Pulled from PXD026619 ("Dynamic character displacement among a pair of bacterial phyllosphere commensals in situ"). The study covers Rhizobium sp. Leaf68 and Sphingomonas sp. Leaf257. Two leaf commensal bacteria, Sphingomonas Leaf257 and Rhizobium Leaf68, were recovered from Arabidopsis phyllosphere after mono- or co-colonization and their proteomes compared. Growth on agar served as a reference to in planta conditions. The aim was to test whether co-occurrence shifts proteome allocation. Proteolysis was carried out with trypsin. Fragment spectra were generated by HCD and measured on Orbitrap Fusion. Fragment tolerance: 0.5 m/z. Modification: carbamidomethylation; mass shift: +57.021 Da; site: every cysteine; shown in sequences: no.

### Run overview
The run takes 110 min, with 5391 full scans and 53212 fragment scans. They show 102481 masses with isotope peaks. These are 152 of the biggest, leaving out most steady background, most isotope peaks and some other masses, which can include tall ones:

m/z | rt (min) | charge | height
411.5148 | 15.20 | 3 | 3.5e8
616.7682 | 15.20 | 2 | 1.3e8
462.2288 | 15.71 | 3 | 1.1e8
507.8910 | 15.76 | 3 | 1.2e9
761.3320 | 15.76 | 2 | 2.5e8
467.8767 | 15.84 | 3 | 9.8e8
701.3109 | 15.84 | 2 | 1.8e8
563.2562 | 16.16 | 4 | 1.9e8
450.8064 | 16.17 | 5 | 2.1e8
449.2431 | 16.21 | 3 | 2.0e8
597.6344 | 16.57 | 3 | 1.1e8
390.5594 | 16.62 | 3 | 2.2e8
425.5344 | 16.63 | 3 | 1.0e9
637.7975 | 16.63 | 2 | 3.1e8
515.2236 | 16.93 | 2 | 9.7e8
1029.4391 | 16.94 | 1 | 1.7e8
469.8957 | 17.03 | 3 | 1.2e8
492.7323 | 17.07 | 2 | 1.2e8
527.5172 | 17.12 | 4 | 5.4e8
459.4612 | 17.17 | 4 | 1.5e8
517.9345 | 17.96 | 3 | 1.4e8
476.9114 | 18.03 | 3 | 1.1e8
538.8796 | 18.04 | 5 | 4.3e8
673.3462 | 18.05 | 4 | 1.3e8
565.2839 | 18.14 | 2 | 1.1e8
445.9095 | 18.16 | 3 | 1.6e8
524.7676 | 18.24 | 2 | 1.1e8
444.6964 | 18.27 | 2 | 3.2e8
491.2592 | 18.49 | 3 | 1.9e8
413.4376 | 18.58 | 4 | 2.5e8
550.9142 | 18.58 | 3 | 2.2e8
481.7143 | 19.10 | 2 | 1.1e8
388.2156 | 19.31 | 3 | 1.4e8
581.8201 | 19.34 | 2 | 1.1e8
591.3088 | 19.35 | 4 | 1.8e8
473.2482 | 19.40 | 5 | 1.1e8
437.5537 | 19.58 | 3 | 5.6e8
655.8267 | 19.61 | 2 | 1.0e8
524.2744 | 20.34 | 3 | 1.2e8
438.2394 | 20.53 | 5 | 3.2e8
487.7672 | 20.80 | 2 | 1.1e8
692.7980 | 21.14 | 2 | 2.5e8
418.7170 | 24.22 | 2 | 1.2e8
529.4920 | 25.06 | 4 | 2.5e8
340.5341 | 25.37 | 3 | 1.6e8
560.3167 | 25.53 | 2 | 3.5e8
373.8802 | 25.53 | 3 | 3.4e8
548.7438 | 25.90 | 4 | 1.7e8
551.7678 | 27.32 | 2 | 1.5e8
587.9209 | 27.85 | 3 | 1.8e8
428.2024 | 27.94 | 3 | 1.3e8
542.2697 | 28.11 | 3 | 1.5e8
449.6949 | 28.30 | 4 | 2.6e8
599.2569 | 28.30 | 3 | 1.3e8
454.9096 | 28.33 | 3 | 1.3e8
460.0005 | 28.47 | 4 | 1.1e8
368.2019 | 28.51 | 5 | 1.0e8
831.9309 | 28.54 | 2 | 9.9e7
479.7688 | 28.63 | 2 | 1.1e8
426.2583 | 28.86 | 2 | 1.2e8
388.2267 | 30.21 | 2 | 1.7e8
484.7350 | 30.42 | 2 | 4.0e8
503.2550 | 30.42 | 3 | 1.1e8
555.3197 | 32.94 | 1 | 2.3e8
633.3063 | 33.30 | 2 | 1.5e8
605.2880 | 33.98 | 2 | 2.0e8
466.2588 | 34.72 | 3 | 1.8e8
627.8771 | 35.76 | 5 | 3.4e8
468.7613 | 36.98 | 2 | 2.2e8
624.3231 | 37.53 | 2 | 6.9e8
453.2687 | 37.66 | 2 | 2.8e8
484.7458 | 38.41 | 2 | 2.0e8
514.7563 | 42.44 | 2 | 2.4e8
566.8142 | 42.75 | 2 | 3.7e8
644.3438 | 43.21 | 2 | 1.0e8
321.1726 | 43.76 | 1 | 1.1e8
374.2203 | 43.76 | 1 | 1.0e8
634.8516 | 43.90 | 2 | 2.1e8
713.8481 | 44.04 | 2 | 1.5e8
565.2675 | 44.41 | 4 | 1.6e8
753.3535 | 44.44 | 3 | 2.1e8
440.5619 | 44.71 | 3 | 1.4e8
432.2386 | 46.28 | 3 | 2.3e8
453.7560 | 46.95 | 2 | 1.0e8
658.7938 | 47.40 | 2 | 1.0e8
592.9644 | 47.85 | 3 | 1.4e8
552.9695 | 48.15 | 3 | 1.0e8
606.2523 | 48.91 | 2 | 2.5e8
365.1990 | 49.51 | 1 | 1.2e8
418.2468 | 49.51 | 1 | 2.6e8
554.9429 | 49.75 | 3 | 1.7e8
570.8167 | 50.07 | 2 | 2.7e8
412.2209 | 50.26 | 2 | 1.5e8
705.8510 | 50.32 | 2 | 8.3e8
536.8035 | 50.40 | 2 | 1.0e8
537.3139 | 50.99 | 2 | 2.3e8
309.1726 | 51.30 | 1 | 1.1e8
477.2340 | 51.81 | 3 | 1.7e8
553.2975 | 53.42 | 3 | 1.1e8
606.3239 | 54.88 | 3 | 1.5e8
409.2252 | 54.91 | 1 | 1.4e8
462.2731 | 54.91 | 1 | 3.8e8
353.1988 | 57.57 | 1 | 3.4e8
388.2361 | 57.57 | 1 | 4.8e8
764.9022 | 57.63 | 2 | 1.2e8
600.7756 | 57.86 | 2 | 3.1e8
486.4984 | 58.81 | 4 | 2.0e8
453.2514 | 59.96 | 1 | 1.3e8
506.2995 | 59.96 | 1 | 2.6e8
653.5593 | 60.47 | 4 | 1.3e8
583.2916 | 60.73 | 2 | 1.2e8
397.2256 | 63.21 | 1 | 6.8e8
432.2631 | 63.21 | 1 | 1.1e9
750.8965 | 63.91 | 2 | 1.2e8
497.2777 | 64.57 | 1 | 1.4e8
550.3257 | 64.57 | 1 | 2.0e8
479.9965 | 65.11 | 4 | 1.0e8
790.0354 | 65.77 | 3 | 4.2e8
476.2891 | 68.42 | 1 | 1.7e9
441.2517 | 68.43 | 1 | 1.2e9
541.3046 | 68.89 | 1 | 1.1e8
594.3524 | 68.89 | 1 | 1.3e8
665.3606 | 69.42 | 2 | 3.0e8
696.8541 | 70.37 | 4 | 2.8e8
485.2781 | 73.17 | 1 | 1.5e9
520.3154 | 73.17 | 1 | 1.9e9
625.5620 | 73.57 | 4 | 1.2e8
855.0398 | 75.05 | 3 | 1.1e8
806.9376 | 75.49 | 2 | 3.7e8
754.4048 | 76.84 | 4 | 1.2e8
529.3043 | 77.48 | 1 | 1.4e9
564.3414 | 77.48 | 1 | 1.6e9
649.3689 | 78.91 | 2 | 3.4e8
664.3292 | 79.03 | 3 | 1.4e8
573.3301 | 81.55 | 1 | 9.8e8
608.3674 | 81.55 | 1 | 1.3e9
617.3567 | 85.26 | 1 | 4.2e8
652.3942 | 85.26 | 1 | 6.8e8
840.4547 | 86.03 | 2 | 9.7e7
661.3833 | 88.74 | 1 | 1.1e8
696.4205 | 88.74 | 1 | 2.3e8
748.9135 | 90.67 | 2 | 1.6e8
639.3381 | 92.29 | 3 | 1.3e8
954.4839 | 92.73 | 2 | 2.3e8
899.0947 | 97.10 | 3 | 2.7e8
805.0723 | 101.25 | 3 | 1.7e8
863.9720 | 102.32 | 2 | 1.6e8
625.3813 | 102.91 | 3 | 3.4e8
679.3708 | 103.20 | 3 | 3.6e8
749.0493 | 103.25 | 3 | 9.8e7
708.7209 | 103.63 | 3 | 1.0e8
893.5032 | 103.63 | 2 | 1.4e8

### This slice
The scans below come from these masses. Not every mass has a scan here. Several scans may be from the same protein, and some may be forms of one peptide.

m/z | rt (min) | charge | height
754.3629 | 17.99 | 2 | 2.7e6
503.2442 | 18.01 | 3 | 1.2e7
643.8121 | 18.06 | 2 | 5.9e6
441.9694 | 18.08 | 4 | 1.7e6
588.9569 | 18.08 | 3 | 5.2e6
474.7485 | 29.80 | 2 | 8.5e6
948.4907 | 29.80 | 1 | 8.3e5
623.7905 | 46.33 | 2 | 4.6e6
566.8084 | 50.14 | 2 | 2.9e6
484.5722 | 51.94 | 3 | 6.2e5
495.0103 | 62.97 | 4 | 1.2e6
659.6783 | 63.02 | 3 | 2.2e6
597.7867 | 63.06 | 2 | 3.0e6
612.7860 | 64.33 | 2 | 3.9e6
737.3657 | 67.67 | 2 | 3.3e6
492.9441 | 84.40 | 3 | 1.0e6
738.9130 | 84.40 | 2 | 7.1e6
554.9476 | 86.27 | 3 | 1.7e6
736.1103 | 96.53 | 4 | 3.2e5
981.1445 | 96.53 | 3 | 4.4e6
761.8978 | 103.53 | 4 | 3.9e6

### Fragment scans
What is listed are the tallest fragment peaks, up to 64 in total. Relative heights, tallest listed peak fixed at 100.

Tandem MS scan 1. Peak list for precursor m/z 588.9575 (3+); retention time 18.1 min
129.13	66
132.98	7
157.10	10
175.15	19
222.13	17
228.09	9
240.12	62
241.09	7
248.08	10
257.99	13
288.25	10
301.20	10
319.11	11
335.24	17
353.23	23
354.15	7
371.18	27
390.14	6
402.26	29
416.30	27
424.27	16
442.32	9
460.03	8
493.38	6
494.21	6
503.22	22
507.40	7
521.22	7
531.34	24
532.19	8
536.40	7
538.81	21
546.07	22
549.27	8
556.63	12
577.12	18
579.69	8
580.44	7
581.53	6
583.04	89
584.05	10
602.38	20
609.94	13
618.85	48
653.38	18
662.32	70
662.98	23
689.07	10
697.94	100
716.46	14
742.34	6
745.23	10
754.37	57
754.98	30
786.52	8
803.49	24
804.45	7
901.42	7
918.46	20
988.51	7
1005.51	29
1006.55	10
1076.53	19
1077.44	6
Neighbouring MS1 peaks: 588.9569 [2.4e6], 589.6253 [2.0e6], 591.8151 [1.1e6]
Matched peaks: 175.15 (y1) | 288.25 (y2) | 416.30 (y3) | 531.34 (y4) | 602.38 (y5) | 716.46 (y6) | 803.49 (y7) | 402.26 (y7++) | 918.46 (y8) | 460.03 (y8++) | 1005.51 (y9) | 503.22 (y9++) | 1076.53 (y10) | 538.81 (y10++) | 618.85 (y11++) | 662.32 (y12++) | 697.94 (y13++) | 754.37 (y14++) | 546.07 (y15+++) | 371.18 (b3) | 442.32 (b4) | 222.13 (b4++) | 157.10 (y1-H2O) | 901.42 (y8-NH3) | 988.51 (y9-NH3) | 494.21 (y9-H2O++) | 653.38 (y12-H2O++) | 240.12 (b2-H2O) | 353.23 (b3-H2O) | 742.34 (b7-H2O) | 424.27 (b4-H2O or b8++) | 583.04 (precursor-H2O+++) | 354.15 (b3-H2O M+1) | 532.19 (y4 M+1) | 804.45 (y7 M+1) | 1006.55 (y9 M+1) | 1077.44 (y10 M+1)
Putative peptide: EKLASCASDSNADKIR (prob. 0.99)
Source protein: Malonic semialdehyde reductase (HKX05_09110, A0ABX1UK41, Sphingomonas sanguinis)

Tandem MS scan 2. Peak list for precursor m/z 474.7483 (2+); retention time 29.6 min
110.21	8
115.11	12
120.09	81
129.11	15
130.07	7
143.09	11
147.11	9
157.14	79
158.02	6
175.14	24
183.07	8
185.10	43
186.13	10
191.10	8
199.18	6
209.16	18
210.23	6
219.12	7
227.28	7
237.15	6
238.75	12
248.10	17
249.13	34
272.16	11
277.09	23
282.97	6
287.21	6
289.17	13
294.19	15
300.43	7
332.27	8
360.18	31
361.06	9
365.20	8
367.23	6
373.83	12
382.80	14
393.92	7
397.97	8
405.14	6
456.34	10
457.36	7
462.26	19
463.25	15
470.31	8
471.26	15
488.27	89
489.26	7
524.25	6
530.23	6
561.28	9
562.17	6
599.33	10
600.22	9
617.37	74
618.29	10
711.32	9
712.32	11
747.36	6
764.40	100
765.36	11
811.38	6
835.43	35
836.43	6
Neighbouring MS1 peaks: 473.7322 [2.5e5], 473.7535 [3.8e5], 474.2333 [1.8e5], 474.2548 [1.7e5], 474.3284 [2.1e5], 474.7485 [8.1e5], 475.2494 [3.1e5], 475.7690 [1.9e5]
Matched peaks: 175.14 (y1) | 289.17 (y2) | 360.18 (y3) | 488.27 (y4) | 617.37 (y5) | 764.40 (y6) | 382.80 (y6++) | 835.43 (y7) | 185.10 (b2) | 332.27 (b3) | 272.16 (y2-NH3) | 470.31 (y4-H2O) | 471.26 (y4-NH3) | 599.33 (y5-H2O) | 747.36 (y6-NH3) | 561.28 (a5) | 157.14 (a2 or y1-H2O) | 120.09 (immonium F) | 361.06 (y3 M+1) | 489.26 (y4 M+1) | 618.29 (y5 M+1) | 765.36 (y6 M+1) | 836.43 (y7 M+1)
Putative peptide: LAFEQANR (prob. 0.99)
Source protein: Malonic semialdehyde reductase (HKX05_09110, A0ABX1UK41, Sphingomonas sanguinis)

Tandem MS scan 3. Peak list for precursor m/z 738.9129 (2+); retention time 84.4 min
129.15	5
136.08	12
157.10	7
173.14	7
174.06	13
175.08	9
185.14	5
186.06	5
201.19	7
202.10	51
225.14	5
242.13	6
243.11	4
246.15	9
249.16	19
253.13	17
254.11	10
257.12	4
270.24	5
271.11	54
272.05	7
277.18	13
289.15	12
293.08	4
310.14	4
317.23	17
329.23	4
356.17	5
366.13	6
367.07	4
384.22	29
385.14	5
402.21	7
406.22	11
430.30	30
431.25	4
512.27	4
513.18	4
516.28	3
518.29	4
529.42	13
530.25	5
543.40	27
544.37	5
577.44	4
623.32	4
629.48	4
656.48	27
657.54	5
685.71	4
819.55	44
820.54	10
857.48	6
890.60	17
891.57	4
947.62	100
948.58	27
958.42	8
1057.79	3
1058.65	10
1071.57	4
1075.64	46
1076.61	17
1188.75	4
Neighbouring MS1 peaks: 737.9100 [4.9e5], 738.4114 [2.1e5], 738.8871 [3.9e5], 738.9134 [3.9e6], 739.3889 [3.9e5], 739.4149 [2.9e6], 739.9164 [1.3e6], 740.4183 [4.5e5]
Matched peaks: 246.15 (y2) | 317.23 (y3) | 430.30 (y4) | 543.40 (y5) | 656.48 (y6) | 819.55 (y7) | 890.60 (y8) | 947.62 (y9) | 1075.64 (y10) | 1188.75 (y11) | 202.10 (b2) | 289.15 (b3) | 402.21 (b4) | 530.25 (b5) | 157.10 (y1-H2O) | 1058.65 (y10-NH3) | 185.14 (b2-NH3) | 271.11 (b3-H2O) | 384.22 (b4-H2O) | 512.27 (b5-H2O) | 513.18 (b5-NH3) | 174.06 (a2) | 136.08 (immonium Y) | 431.25 (y4 M+1) | 544.37 (y5 M+1) | 657.54 (y6 M+1) | 820.54 (y7 M+1) | 891.57 (y8 M+1) | 948.58 (y9 M+1) | 1076.61 (y10 M+1)
Putative peptide: NSSLQGAYLILAAR (prob. 0.99)
Source protein: Malonic semialdehyde reductase (HKX05_09110, A0ABX1UK41, Sphingomonas sanguinis)

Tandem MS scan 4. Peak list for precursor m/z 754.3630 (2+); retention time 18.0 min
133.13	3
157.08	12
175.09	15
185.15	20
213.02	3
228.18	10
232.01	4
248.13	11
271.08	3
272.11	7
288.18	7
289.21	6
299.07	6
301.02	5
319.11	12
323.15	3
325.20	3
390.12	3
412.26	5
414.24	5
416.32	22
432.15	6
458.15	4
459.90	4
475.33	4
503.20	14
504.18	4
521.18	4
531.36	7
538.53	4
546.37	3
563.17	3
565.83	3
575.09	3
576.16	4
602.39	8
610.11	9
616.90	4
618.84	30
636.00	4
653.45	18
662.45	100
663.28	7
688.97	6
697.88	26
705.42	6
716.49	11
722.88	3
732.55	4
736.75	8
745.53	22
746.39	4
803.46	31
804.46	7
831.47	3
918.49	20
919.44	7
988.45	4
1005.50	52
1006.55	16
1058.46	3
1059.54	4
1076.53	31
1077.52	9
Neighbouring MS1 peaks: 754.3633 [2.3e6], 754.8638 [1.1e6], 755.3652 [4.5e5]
Against scan 1, the neutral mass is about 257.14 Da lighter. Shared peaks include scan 1's y7, y8, y8++, y9, y10, y11++, y12++ and y13++. Shifted by that mass: that scan's b4 to 185.15 (b2 here).
Matched peaks: 175.09 (y1) | 288.18 (y2) | 416.32 (y3) | 531.36 (y4) | 602.39 (y5) | 716.49 (y6) | 803.46 (y7) | 918.49 (y8) | 459.90 (y8++) | 1005.50 (y9) | 1076.53 (y10) | 618.84 (y11++) | 662.45 (y12++) | 697.88 (y13++) | 185.15 (b2) | 272.11 (b3) | 432.15 (b4) | 503.20 (b5) | 705.42 (b7) | 988.45 (y9-NH3) | 1058.46 (y10-H2O) | 1059.54 (y10-NH3) | 653.45 (y12-H2O++) | 414.24 (b4-H2O) | 475.33 (a5) | 157.08 (y1-H2O or a2) | 745.53 (precursor-H2O++) | 504.18 (b5 M+1) | 804.46 (y7 M+1) | 919.44 (y8 M+1) | 1006.55 (y9 M+1) | 1077.52 (y10 M+1)
Putative peptide: LASCASDSNADKIR (prob. 0.99)
Source protein: Malonic semialdehyde reductase (HKX05_09110, A0ABX1UK41, Sphingomonas sanguinis)

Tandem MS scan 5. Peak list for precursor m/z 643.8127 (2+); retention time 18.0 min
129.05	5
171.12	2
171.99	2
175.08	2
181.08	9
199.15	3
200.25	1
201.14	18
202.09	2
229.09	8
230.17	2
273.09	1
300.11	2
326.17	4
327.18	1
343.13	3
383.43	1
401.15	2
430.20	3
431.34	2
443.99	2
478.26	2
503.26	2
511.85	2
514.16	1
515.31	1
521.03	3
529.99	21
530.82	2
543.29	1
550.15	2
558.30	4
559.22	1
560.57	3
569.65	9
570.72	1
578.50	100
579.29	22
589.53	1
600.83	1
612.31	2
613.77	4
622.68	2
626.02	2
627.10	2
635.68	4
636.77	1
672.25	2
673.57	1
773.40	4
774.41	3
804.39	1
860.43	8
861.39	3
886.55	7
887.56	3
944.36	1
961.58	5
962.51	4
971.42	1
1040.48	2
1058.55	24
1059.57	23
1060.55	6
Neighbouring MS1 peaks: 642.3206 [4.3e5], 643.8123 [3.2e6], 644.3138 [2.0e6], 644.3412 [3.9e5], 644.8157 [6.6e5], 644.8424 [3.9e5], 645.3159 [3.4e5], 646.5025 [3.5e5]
Matched peaks: 175.08 (y1) | 343.13 (y3) | 430.20 (y4) | 558.30 (y5) | 773.40 (y7) | 860.43 (y8) | 961.58 (y9) | 1058.55 (y10) | 529.99 (y10++) | 578.50 (y11++) | 229.09 (b2) | 1040.48 (y10-H2O) | 201.14 (a2) | 559.22 (y5 M+1) | 861.39 (y8 M+1) | 962.51 (y9 M+1)
Putative peptide: MPPTSTNQSPAR (prob. 0.99)
Source protein: Malonic semialdehyde reductase (HKX05_09110, A0ABX1UK41, Sphingomonas sanguinis)

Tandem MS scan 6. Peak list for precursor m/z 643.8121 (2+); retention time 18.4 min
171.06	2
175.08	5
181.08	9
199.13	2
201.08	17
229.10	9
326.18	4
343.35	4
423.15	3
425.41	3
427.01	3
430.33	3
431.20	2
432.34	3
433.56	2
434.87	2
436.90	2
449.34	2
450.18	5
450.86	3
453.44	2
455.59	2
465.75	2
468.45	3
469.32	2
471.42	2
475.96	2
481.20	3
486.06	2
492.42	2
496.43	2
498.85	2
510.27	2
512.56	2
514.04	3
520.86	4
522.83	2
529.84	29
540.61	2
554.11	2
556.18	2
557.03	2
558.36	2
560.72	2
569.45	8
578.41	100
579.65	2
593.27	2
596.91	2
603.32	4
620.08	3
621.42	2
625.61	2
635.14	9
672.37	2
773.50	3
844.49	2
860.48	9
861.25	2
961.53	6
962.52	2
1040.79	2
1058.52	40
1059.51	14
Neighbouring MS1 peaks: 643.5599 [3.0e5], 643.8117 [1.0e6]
The same precursor as scan 5 and at about the same time. The peaks in common include scan 5's y4, y5, y7, y8, y9, y10, y10++ and y11++.
Matched peaks: 175.08 (y1) | 343.35 (y3) | 430.33 (y4) | 558.36 (y5) | 672.37 (y6) | 773.50 (y7) | 860.48 (y8) | 961.53 (y9) | 1058.52 (y10) | 529.84 (y10++) | 578.41 (y11++) | 229.10 (b2) | 496.43 (b5-H2O) | 201.08 (a2) | 635.14 (precursor-H2O++) | 962.52 (y9 M+1) | 1059.51 (y10 M+1)
Putative peptide: MPPTSTNQSPAR (prob. 0.99)
Source protein: Malonic semialdehyde reductase (HKX05_09110, A0ABX1UK41, Sphingomonas sanguinis)

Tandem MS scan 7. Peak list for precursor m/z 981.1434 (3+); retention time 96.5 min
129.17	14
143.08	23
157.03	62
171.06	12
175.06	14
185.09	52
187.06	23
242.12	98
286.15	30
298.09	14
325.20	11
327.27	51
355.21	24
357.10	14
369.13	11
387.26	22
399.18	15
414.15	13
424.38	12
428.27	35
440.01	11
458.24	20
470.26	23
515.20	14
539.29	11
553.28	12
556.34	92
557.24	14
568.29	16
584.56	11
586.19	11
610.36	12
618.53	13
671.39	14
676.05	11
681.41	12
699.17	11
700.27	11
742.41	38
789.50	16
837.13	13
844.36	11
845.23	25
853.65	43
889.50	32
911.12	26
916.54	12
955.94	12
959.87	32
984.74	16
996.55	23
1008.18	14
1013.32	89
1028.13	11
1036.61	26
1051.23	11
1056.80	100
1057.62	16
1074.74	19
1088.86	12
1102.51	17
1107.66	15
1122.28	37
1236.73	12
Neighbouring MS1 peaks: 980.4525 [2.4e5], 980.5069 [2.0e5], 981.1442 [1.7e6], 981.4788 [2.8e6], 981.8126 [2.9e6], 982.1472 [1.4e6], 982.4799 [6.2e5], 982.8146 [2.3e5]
Matched peaks: 175.06 (y1) | 428.27 (y4) | 556.34 (y5) | 671.39 (y6) | 742.41 (y7) | 889.50 (y8) | 1036.61 (y9) | 1107.66 (y10) | 618.53 (y11++) | 789.50 (y15++) | 853.65 (y16++) | 911.12 (y17++) | 984.74 (y18++) | 1013.32 (y19++) | 1056.80 (y20++) | 1122.28 (y21++) | 1236.73 (y24++) | 185.09 (b2) | 242.12 (b3) | 355.21 (b4) | 470.26 (b5) | 539.29 (y5-NH3) | 553.28 (b6-H2O) | 610.36 (b7-H2O) | 681.41 (b8-H2O) | 327.27 (a4) | 157.03 (y1-H2O or a2) | 676.05 (y12++ or y19+++) | 557.24 (y5 M+1)
Putative peptide: ALGLDTGAMSGFDQGAVDKAFFADQPGVR (prob. 0.99)
Source protein: Malonic semialdehyde reductase (HKX05_09110, A0ABX1UK41, Sphingomonas sanguinis)

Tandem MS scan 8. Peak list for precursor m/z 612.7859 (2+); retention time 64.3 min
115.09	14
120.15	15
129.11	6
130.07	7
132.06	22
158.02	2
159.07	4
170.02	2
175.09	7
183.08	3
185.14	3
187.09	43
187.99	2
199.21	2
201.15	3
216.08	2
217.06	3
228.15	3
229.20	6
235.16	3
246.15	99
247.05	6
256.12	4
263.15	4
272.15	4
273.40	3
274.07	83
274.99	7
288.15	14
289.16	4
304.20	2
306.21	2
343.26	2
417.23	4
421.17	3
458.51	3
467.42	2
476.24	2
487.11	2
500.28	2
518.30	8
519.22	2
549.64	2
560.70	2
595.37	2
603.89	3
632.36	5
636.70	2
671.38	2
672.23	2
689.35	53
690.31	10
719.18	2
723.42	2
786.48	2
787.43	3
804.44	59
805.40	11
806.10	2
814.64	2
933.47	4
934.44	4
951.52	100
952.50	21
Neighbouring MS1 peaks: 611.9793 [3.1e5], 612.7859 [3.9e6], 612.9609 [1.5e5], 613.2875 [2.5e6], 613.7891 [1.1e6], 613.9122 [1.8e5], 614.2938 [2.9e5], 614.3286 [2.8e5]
Matched peaks: 175.09 (y1) | 288.15 (y2) | 417.23 (y3) | 632.36 (y5) | 689.35 (y6) | 804.44 (y7) | 951.52 (y8) | 274.07 (b2) | 421.17 (b3) | 158.02 (y1-NH3) | 671.38 (y6-H2O) | 672.23 (y6-NH3) | 787.43 (y7-NH3) | 933.47 (y8-H2O) | 934.44 (y8-NH3) | 256.12 (b2-H2O) | 246.15 (a2) | 603.89 (precursor-H2O++) | 120.15 (immonium F) | 159.07 (immonium W) | 690.31 (y6 M+1) | 805.40 (y7 M+1) | 952.50 (y8 M+1)
Putative peptide: SWFDGNTELR (prob. 0.99)
Source protein: Malonic semialdehyde reductase (HKX05_09110, A0ABX1UK41, Sphingomonas sanguinis)

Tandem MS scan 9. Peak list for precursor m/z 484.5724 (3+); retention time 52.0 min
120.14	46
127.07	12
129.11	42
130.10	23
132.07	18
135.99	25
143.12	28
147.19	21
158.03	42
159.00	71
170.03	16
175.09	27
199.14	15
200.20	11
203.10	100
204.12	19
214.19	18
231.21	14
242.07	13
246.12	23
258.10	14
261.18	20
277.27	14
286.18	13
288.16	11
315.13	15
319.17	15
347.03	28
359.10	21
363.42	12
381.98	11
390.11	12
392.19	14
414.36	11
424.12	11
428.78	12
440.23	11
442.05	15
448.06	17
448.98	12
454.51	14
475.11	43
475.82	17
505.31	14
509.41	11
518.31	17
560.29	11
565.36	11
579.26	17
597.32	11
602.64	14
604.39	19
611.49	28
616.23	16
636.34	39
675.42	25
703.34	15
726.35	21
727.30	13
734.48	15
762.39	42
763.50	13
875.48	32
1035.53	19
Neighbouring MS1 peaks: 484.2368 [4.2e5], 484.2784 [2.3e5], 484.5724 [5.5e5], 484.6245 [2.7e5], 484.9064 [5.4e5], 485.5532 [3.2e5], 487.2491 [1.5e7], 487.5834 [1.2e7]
Matched peaks: 147.19 (y1) | 475.11 (y4) | 604.39 (y5) | 675.42 (y6) | 762.39 (y7) | 381.98 (y7++) | 875.48 (y8) | 1035.53 (y9) | 518.31 (y9++) | 611.49 (y10++) | 231.21 (b2) | 129.11 (y1-H2O) | 203.10 (a2) | 159.00 (immonium W) | 763.50 (y7 M+1)
Putative peptide: MVWCLSAEAKEK (prob. 0.99)
Source protein: a variant or close relative of Malonic semialdehyde reductase (HKX05_09110, A0ABX1UK41, Sphingomonas sanguinis)

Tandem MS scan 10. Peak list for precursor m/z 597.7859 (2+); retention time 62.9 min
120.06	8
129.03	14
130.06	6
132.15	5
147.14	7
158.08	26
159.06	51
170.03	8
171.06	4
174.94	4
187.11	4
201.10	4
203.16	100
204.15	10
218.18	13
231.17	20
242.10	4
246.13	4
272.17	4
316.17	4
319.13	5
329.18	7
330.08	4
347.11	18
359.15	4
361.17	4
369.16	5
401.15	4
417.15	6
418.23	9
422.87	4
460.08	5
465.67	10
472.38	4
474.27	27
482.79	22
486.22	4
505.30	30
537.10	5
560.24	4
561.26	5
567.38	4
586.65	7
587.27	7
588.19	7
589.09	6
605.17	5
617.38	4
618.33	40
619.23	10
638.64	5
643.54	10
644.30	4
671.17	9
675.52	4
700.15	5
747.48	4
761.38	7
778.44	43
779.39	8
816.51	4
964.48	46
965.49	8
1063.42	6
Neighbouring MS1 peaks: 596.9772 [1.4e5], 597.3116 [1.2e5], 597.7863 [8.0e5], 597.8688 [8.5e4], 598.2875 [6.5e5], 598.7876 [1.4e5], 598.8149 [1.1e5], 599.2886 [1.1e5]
Compared with scan 9, this peptide measures about 257.14 Da lighter. Recurring here: scan 9's b2 and y1. Moved by the same mass: that scan's y4 to 218.18 (y2 here), y5 to 347.11 (y3 here), y6 to 418.23 (y4 here), y7 to 505.30 (y5 here), y8 to 618.33 (y6 here).
Matched peaks: 147.14 (y1) | 218.18 (y2) | 347.11 (y3) | 418.23 (y4) | 505.30 (y5) | 618.33 (y6) | 778.44 (y7) | 964.48 (y8) | 482.79 (y8++) | 231.17 (b2) | 417.15 (b3) | 201.10 (y2-NH3) | 329.18 (y3-H2O) | 401.15 (y4-NH3) | 761.38 (y7-NH3) | 203.16 (a2) | 159.06 (immonium W) | 619.23 (y6 M+1) | 779.39 (y7 M+1) | 965.49 (y8 M+1)
Putative peptide: MVWCLSAEAK (prob. 0.99)
Source protein: a variant or close relative of Malonic semialdehyde reductase (HKX05_09110, A0ABX1UK41, Sphingomonas sanguinis)

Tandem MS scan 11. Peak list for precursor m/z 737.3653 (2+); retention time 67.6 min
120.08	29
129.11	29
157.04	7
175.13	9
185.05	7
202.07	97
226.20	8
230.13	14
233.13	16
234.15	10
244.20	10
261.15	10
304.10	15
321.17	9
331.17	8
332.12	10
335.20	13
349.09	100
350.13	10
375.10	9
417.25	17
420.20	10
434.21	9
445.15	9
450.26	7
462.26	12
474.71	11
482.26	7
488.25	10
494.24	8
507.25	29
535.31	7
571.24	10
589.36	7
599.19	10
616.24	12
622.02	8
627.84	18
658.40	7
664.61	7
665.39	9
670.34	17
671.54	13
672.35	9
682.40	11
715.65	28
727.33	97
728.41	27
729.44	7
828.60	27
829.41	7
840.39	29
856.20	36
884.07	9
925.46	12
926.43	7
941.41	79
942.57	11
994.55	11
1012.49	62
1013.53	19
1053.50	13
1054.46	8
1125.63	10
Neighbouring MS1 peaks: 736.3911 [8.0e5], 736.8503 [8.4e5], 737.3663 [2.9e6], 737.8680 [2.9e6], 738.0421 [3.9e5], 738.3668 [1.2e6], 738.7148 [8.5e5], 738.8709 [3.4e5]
Matched peaks: 234.15 (y2) | 335.20 (y3) | 450.26 (y4) | 507.25 (y5) | 670.34 (y6) | 727.33 (y7) | 840.39 (y8) | 941.41 (y9) | 1012.49 (y10) | 1125.63 (y11) | 202.07 (b2) | 349.09 (b3) | 462.26 (b4) | 129.11 (y1-H2O) | 185.05 (b2-NH3) | 331.17 (b3-H2O) | 332.12 (b3-NH3) | 445.15 (b4-NH3) | 616.24 (b6-H2O) | 321.17 (a3) | 434.21 (a4) | 120.08 (immonium F) | 350.13 (b3 M+1) | 942.57 (y9 M+1) | 1013.53 (y10 M+1)
Putative peptide: SNFIATLGYGDTSK (prob. 0.99)
Source protein: Malonic semialdehyde reductase (HKX05_09110, A0ABX1UK41, Sphingomonas sanguinis)

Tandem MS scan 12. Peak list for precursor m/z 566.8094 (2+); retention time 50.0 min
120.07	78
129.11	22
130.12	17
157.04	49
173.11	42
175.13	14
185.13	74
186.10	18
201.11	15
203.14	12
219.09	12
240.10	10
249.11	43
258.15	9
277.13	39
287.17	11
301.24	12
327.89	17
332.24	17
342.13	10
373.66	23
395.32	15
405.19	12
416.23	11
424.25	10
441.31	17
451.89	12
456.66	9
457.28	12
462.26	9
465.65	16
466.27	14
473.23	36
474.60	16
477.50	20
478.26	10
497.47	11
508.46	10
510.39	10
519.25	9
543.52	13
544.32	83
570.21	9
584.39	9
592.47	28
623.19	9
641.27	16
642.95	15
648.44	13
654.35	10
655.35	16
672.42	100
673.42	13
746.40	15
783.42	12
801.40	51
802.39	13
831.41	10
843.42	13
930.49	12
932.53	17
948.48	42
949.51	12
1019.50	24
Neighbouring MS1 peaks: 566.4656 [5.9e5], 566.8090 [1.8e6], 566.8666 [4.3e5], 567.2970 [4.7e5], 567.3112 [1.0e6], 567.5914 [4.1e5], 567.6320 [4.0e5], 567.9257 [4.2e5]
Against scan 2, the neutral mass is about 184.12 Da heavier. Recurring here: scan 2's b2 and b3. Shifted by that mass: that scan's y2 to 473.23 (y4 here), y3 to 544.32 (y5 here), y4 to 672.42 (y6 here), y5 to 801.40 (y7 here), y6 to 948.48 (y8 here).
Matched peaks: 203.14 (y2) | 473.23 (y4) | 544.32 (y5) | 672.42 (y6) | 801.40 (y7) | 948.48 (y8) | 1019.50 (y9) | 510.39 (y9++) | 185.13 (b2) | 332.24 (b3) | 930.49 (b8) | 655.35 (y6-NH3) | 783.42 (y7-H2O) | 157.04 (a2) | 746.40 (a7) | 120.07 (immonium F) | 673.42 (y6 M+1) | 802.39 (y7 M+1) | 949.51 (y8 M+1)
Putative peptide: LAFEQANRIA (prob. 0.99)
Source protein: Malonic semialdehyde reductase (HKX05_09110, A0ABX1UK41, Sphingomonas sanguinis)

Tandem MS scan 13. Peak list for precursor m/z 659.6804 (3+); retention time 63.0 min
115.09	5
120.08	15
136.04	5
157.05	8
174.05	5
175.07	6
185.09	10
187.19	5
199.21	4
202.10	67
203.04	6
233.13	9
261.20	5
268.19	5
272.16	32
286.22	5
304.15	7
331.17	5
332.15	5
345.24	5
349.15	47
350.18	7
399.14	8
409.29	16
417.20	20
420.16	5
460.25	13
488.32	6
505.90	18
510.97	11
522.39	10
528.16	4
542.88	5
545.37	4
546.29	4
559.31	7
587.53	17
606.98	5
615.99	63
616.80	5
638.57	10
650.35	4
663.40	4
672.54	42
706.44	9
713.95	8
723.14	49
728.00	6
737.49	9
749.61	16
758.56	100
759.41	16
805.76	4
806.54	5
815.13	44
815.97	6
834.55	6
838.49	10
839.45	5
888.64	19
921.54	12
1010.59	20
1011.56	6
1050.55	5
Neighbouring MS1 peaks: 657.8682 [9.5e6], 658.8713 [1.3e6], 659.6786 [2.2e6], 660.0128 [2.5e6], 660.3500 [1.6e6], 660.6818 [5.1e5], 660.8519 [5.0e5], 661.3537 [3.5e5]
Relative to scan 11, this peptide measures about 503.30 Da heavier. The peaks in common include scan 11's b2 and b3. Moved by the same mass: scan 11's y2 to 737.49 (y6 here), y3 to 838.49 (y7 here), y5 to 1010.59 (y9 here).
Matched peaks: 272.16 (y2) | 409.29 (y3) | 522.39 (y4) | 650.35 (y5) | 737.49 (y6) | 838.49 (y7) | 1010.59 (y9) | 505.90 (y9++) | 587.53 (y10++) | 615.99 (y11++) | 672.54 (y12++) | 723.14 (y13++) | 758.56 (y14++) | 815.13 (y15++) | 888.64 (y16++) | 202.10 (b2) | 349.15 (b3) | 663.40 (y12-H2O++) | 713.95 (y13-H2O++) | 749.61 (y14-H2O++) | 185.09 (b2-NH3) | 331.17 (b3-H2O) | 174.05 (a2) | 120.08 (immonium F) | 136.04 (immonium Y) | 350.18 (b3 M+1) | 839.45 (y7 M+1) | 1011.56 (y9 M+1)
Putative peptide: SNFIATLGYGDTSKLHPR (prob. 0.99)
Source protein: Malonic semialdehyde reductase (HKX05_09110, A0ABX1UK41, Sphingomonas sanguinis)

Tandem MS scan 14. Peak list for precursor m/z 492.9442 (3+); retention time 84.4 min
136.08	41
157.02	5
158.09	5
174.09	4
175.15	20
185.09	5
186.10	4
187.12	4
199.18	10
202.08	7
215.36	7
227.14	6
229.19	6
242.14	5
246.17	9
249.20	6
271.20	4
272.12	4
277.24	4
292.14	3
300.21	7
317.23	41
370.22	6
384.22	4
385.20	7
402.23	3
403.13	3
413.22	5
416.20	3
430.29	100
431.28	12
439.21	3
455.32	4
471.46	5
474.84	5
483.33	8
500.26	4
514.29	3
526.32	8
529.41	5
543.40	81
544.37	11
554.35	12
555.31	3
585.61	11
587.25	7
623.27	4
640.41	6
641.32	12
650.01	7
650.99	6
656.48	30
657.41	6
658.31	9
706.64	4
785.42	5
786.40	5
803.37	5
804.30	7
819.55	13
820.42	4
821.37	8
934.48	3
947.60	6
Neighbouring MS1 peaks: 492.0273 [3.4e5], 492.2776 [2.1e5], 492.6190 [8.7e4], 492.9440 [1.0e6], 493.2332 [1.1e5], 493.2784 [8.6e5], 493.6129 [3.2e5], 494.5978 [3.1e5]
Same neutral mass as scan 3, at another charge and at about the same time. Recurring here: scan 3's b4, y2, y3, y4, y5, y6, y7 and y9.
Matched peaks: 175.15 (y1) | 246.17 (y2) | 317.23 (y3) | 430.29 (y4) | 543.40 (y5) | 656.48 (y6) | 819.55 (y7) | 947.60 (y9) | 202.08 (b2) | 402.23 (b4) | 587.25 (b6) | 658.31 (b7) | 821.37 (b8) | 934.48 (b9) | 229.19 (y2-NH3) | 300.21 (y3-NH3) | 413.22 (y4-NH3) | 526.32 (y5-NH3) | 185.09 (b2-NH3) | 384.22 (b4-H2O) | 385.20 (b4-NH3) | 641.32 (b7-NH3) | 803.37 (b8-H2O) | 174.09 (a2) | 136.08 (immonium Y) | 431.28 (y4 M+1) | 544.37 (y5 M+1) | 657.41 (y6 M+1) | 820.42 (y7 M+1)
Putative peptide: NSSLQGAYLILAAR (prob. 0.99)
Source protein: Malonic semialdehyde reductase (HKX05_09110, A0ABX1UK41, Sphingomonas sanguinis)

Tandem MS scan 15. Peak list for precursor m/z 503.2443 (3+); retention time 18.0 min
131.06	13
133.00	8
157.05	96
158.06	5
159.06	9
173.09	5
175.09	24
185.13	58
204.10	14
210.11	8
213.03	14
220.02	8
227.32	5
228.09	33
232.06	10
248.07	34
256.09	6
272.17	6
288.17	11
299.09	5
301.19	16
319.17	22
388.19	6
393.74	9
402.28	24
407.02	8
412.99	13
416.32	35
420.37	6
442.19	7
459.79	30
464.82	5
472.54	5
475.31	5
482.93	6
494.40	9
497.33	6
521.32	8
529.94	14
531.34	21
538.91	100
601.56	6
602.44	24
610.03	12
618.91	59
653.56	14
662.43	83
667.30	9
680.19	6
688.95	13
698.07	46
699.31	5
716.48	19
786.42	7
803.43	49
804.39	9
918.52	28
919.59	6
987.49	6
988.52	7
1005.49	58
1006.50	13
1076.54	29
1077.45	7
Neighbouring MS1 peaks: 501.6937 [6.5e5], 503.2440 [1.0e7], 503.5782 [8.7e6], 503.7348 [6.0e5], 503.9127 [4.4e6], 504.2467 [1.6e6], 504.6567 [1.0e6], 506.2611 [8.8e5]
Same neutral mass as scan 4, at another charge and at about the same time. The peaks in common include scan 4's y7, y8, y8++, y9, y10, y11++, y12++ and y13++.
Matched peaks: 175.09 (y1) | 288.17 (y2) | 416.32 (y3) | 531.34 (y4) | 602.44 (y5) | 716.48 (y6) | 803.43 (y7) | 402.28 (y7++) | 918.52 (y8) | 459.79 (y8++) | 1005.49 (y9) | 1076.54 (y10) | 538.91 (y10++) | 618.91 (y11++) | 412.99 (y11+++) | 662.43 (y12++) | 698.07 (y13++) | 185.13 (b2) | 272.17 (b3) | 667.30 (b13++) | 786.42 (y7-NH3) | 987.49 (y9-H2O) | 988.52 (y9-NH3) | 494.40 (y9-H2O++) | 529.94 (y10-H2O++) | 688.95 (y13-H2O++) | 475.31 (a5) | 157.05 (a2 or y1-H2O) | 497.33 (precursor-H2O+++) | 804.39 (y7 M+1) | 919.59 (y8 M+1) | 1006.50 (y9 M+1) | 1077.45 (y10 M+1)
Putative peptide: LASCASDSNADKIR (prob. 0.99)
Source protein: Malonic semialdehyde reductase (HKX05_09110, A0ABX1UK41, Sphingomonas sanguinis)

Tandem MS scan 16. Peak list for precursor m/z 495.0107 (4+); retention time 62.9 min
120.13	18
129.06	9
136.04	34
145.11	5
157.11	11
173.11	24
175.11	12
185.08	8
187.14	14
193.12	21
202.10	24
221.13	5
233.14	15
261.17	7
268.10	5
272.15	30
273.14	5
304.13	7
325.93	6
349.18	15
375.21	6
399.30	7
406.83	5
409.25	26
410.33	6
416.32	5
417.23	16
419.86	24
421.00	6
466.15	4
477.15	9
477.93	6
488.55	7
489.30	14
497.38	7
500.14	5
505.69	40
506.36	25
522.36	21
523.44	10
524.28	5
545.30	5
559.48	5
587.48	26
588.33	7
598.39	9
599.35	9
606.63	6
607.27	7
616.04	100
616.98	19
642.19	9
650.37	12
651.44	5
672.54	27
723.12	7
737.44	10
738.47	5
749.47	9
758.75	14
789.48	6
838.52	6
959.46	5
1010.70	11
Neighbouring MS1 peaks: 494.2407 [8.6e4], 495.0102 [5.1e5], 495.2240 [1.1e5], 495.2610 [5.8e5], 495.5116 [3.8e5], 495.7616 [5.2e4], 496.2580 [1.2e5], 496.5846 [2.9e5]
The same neutral mass as scan 13, at another charge and at about the same time. Recurring here: scan 13's y6, y7, y9++, y10++, y11++, y12++, y13++ and y14++.
Matched peaks: 175.11 (y1) | 272.15 (y2) | 409.25 (y3) | 522.36 (y4) | 650.37 (y5) | 737.44 (y6) | 838.52 (y7) | 419.86 (y7++) | 505.69 (y9++) | 587.48 (y10++) | 616.04 (y11++) | 672.54 (y12++) | 723.12 (y13++) | 758.75 (y14++) | 202.10 (b2) | 349.18 (b3) | 157.11 (y1-H2O) | 749.47 (y14-H2O++) | 185.08 (b2-NH3) | 120.13 (immonium F) | 136.04 (immonium Y) | 410.33 (y3 M+1) | 523.44 (y4 M+1) | 651.44 (y5 M+1) | 738.47 (y6 M+1)
Putative peptide: SNFIATLGYGDTSKLHPR (prob. 0.99)
Source protein: Malonic semialdehyde reductase (HKX05_09110, A0ABX1UK41, Sphingomonas sanguinis)

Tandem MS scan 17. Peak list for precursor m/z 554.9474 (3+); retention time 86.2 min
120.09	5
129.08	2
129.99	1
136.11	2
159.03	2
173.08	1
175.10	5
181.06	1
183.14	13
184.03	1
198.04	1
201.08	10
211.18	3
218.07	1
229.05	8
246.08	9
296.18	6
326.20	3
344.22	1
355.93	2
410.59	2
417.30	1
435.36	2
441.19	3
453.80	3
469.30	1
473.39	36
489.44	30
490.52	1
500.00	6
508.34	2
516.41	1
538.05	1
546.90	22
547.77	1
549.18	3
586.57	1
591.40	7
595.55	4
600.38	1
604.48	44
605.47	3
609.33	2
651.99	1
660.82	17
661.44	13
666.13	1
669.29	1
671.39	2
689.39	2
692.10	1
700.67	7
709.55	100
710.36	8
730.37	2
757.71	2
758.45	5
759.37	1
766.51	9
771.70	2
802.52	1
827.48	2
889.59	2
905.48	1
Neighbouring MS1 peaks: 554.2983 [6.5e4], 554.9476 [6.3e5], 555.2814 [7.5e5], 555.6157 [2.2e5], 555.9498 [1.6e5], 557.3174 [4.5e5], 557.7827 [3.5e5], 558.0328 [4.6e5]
Matched peaks: 175.10 (y1) | 591.40 (y4) | 296.18 (y4++) | 453.80 (y7++) | 489.44 (y8++) | 546.90 (y9++) | 604.48 (y10++) | 660.82 (y11++) | 709.55 (y12++) | 473.39 (y12+++) | 766.51 (y13++) | 246.08 (b2) | 671.39 (b12++) | 689.39 (y5-NH3) | 229.05 (b2-NH3) | 326.20 (b3-NH3) | 549.18 (precursor-H2O+++) | 120.09 (immonium F)
Putative peptide: MNPIDDASLDRLFR (prob. 0.99)
Source protein: Malonic semialdehyde reductase (HKX05_09110, A0ABX1UK41, Sphingomonas sanguinis)

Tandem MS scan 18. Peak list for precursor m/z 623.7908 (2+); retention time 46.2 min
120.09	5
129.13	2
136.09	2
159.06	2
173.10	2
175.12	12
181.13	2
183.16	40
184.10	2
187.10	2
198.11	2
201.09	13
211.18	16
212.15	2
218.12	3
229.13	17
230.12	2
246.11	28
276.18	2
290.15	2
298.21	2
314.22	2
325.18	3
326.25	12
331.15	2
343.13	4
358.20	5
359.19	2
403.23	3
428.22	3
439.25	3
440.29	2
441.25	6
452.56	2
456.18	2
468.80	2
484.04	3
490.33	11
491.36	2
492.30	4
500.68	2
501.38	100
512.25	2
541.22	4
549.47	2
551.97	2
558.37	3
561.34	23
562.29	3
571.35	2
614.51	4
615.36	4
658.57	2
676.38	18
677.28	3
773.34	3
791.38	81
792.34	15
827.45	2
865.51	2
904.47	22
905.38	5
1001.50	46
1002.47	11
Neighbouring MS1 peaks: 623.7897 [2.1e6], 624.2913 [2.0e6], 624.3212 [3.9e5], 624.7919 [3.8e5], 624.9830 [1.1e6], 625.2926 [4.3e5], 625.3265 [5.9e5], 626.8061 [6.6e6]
Against scan 17, this peptide measures about 416.25 Da lighter. Recurring here: scan 17's b2 and y1. Shifted by that mass, divided by the ion's charge: that scan's y12++ to 501.38 (y9++ here), y13++ to 558.37 (y10++ here).
Matched peaks: 175.12 (y1) | 290.15 (y2) | 403.23 (y3) | 490.33 (y4) | 561.34 (y5) | 676.38 (y6) | 791.38 (y7) | 904.47 (y8) | 1001.50 (y9) | 501.38 (y9++) | 558.37 (y10++) | 246.11 (b2) | 343.13 (b3) | 773.34 (y7-H2O) | 229.13 (b2-NH3) | 325.18 (b3-H2O) | 326.25 (b3-NH3) | 439.25 (b4-NH3) | 827.45 (b8-NH3) | 218.12 (a2) | 428.22 (a4) | 491.36 (y4 M+1) | 562.29 (y5 M+1) | 677.28 (y6 M+1) | 792.34 (y7 M+1) | 905.38 (y8 M+1) | 1002.47 (y9 M+1)
Putative peptide: MNPIDDASLDR (prob. 0.99)
Source protein: Malonic semialdehyde reductase (HKX05_09110, A0ABX1UK41, Sphingomonas sanguinis)

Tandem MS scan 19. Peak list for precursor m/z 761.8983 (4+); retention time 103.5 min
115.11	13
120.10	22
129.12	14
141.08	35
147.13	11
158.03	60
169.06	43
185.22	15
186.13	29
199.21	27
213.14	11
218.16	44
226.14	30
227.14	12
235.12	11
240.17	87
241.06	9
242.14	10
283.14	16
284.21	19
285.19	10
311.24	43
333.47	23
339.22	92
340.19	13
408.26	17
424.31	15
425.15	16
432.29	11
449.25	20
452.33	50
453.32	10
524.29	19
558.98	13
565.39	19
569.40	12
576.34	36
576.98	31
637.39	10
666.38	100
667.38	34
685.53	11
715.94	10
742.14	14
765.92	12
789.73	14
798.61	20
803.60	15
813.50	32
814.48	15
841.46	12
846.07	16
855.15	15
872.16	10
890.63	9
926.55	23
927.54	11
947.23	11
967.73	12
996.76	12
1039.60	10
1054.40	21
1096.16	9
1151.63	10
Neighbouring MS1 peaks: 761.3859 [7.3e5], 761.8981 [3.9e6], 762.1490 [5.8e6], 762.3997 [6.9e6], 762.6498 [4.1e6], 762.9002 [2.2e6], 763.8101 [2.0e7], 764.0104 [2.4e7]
Matched peaks: 147.13 (y1) | 218.16 (y2) | 432.29 (y4) | 569.40 (y5) | 666.38 (y6) | 813.50 (y7) | 926.55 (y8) | 1151.63 (y10) | 576.34 (y10++) | 947.23 (y16++) | 996.76 (y17++) | 841.46 (y22+++) | 186.13 (b2) | 283.14 (b3) | 425.15 (b5) | 524.29 (b6) | 637.39 (b7) | 872.16 (b24+++) | 129.12 (y1-H2O) | 169.06 (b2-NH3) | 408.26 (b5-NH3) | 158.03 (a2) | 1054.40 (y18++ or y9) | 120.10 (immonium F) | 667.38 (y6 M+1) | 814.48 (y7 M+1) | 927.54 (y8 M+1)
Putative peptide: NAPAAVIIGMDVNFHETLPQLFPHVDAK (prob. 0.99)
Source protein: Malonic semialdehyde reductase (HKX05_09110, A0ABX1UK41, Sphingomonas sanguinis)

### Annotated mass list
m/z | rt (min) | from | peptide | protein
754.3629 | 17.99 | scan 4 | LASCASDSNADKIR | Malonic semialdehyde reductase (A0ABX1UK41)
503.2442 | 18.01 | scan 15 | LASCASDSNADKIR | Malonic semialdehyde reductase (A0ABX1UK41)
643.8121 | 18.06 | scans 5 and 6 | MPPTSTNQSPAR | Malonic semialdehyde reductase (A0ABX1UK41)
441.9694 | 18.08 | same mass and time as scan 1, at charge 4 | EKLASCASDSNADKIR | Malonic semialdehyde reductase (A0ABX1UK41)
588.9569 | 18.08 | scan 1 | EKLASCASDSNADKIR | Malonic semialdehyde reductase (A0ABX1UK41)
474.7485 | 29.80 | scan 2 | LAFEQANR | Malonic semialdehyde reductase (A0ABX1UK41)
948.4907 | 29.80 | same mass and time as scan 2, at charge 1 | LAFEQANR | Malonic semialdehyde reductase (A0ABX1UK41)
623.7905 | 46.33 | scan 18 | MNPIDDASLDR | Malonic semialdehyde reductase (A0ABX1UK41)
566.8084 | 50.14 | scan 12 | LAFEQANRIA | Malonic semialdehyde reductase (A0ABX1UK41)
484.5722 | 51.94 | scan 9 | MVWCLSAEAKEK | a variant or close relative of Malonic semialdehyde reductase (A0ABX1UK41)
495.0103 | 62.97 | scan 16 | SNFIATLGYGDTSKLHPR | Malonic semialdehyde reductase (A0ABX1UK41)
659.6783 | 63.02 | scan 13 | SNFIATLGYGDTSKLHPR | Malonic semialdehyde reductase (A0ABX1UK41)
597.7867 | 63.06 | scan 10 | MVWCLSAEAK | a variant or close relative of Malonic semialdehyde reductase (A0ABX1UK41)
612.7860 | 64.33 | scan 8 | SWFDGNTELR | Malonic semialdehyde reductase (A0ABX1UK41)
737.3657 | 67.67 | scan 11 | SNFIATLGYGDTSK | Malonic semialdehyde reductase (A0ABX1UK41)
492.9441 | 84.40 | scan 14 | NSSLQGAYLILAAR | Malonic semialdehyde reductase (A0ABX1UK41)
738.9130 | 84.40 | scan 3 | NSSLQGAYLILAAR | Malonic semialdehyde reductase (A0ABX1UK41)
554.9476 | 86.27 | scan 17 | MNPIDDASLDRLFR | Malonic semialdehyde reductase (A0ABX1UK41)
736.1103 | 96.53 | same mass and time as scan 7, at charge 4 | ALGLDTGAMSGFDQGAVDKAFFADQPGVR | Malonic semialdehyde reductase (A0ABX1UK41)
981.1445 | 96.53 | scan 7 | ALGLDTGAMSGFDQGAVDKAFFADQPGVR | Malonic semialdehyde reductase (A0ABX1UK41)
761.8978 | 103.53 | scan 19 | NAPAAVIIGMDVNFHETLPQLFPHVDAK | Malonic semialdehyde reductase (A0ABX1UK41)

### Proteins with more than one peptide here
- Scans 1, 2, 3, 4, 5, 6, 7, 8, 9, 10, 11, 12, 13, 14, 15, 16, 17, 18 and 19: 15 peptides of Malonic semialdehyde reductase (HKX05_09110, A0ABX1UK41, Sphingomonas sanguinis) or of its close relatives.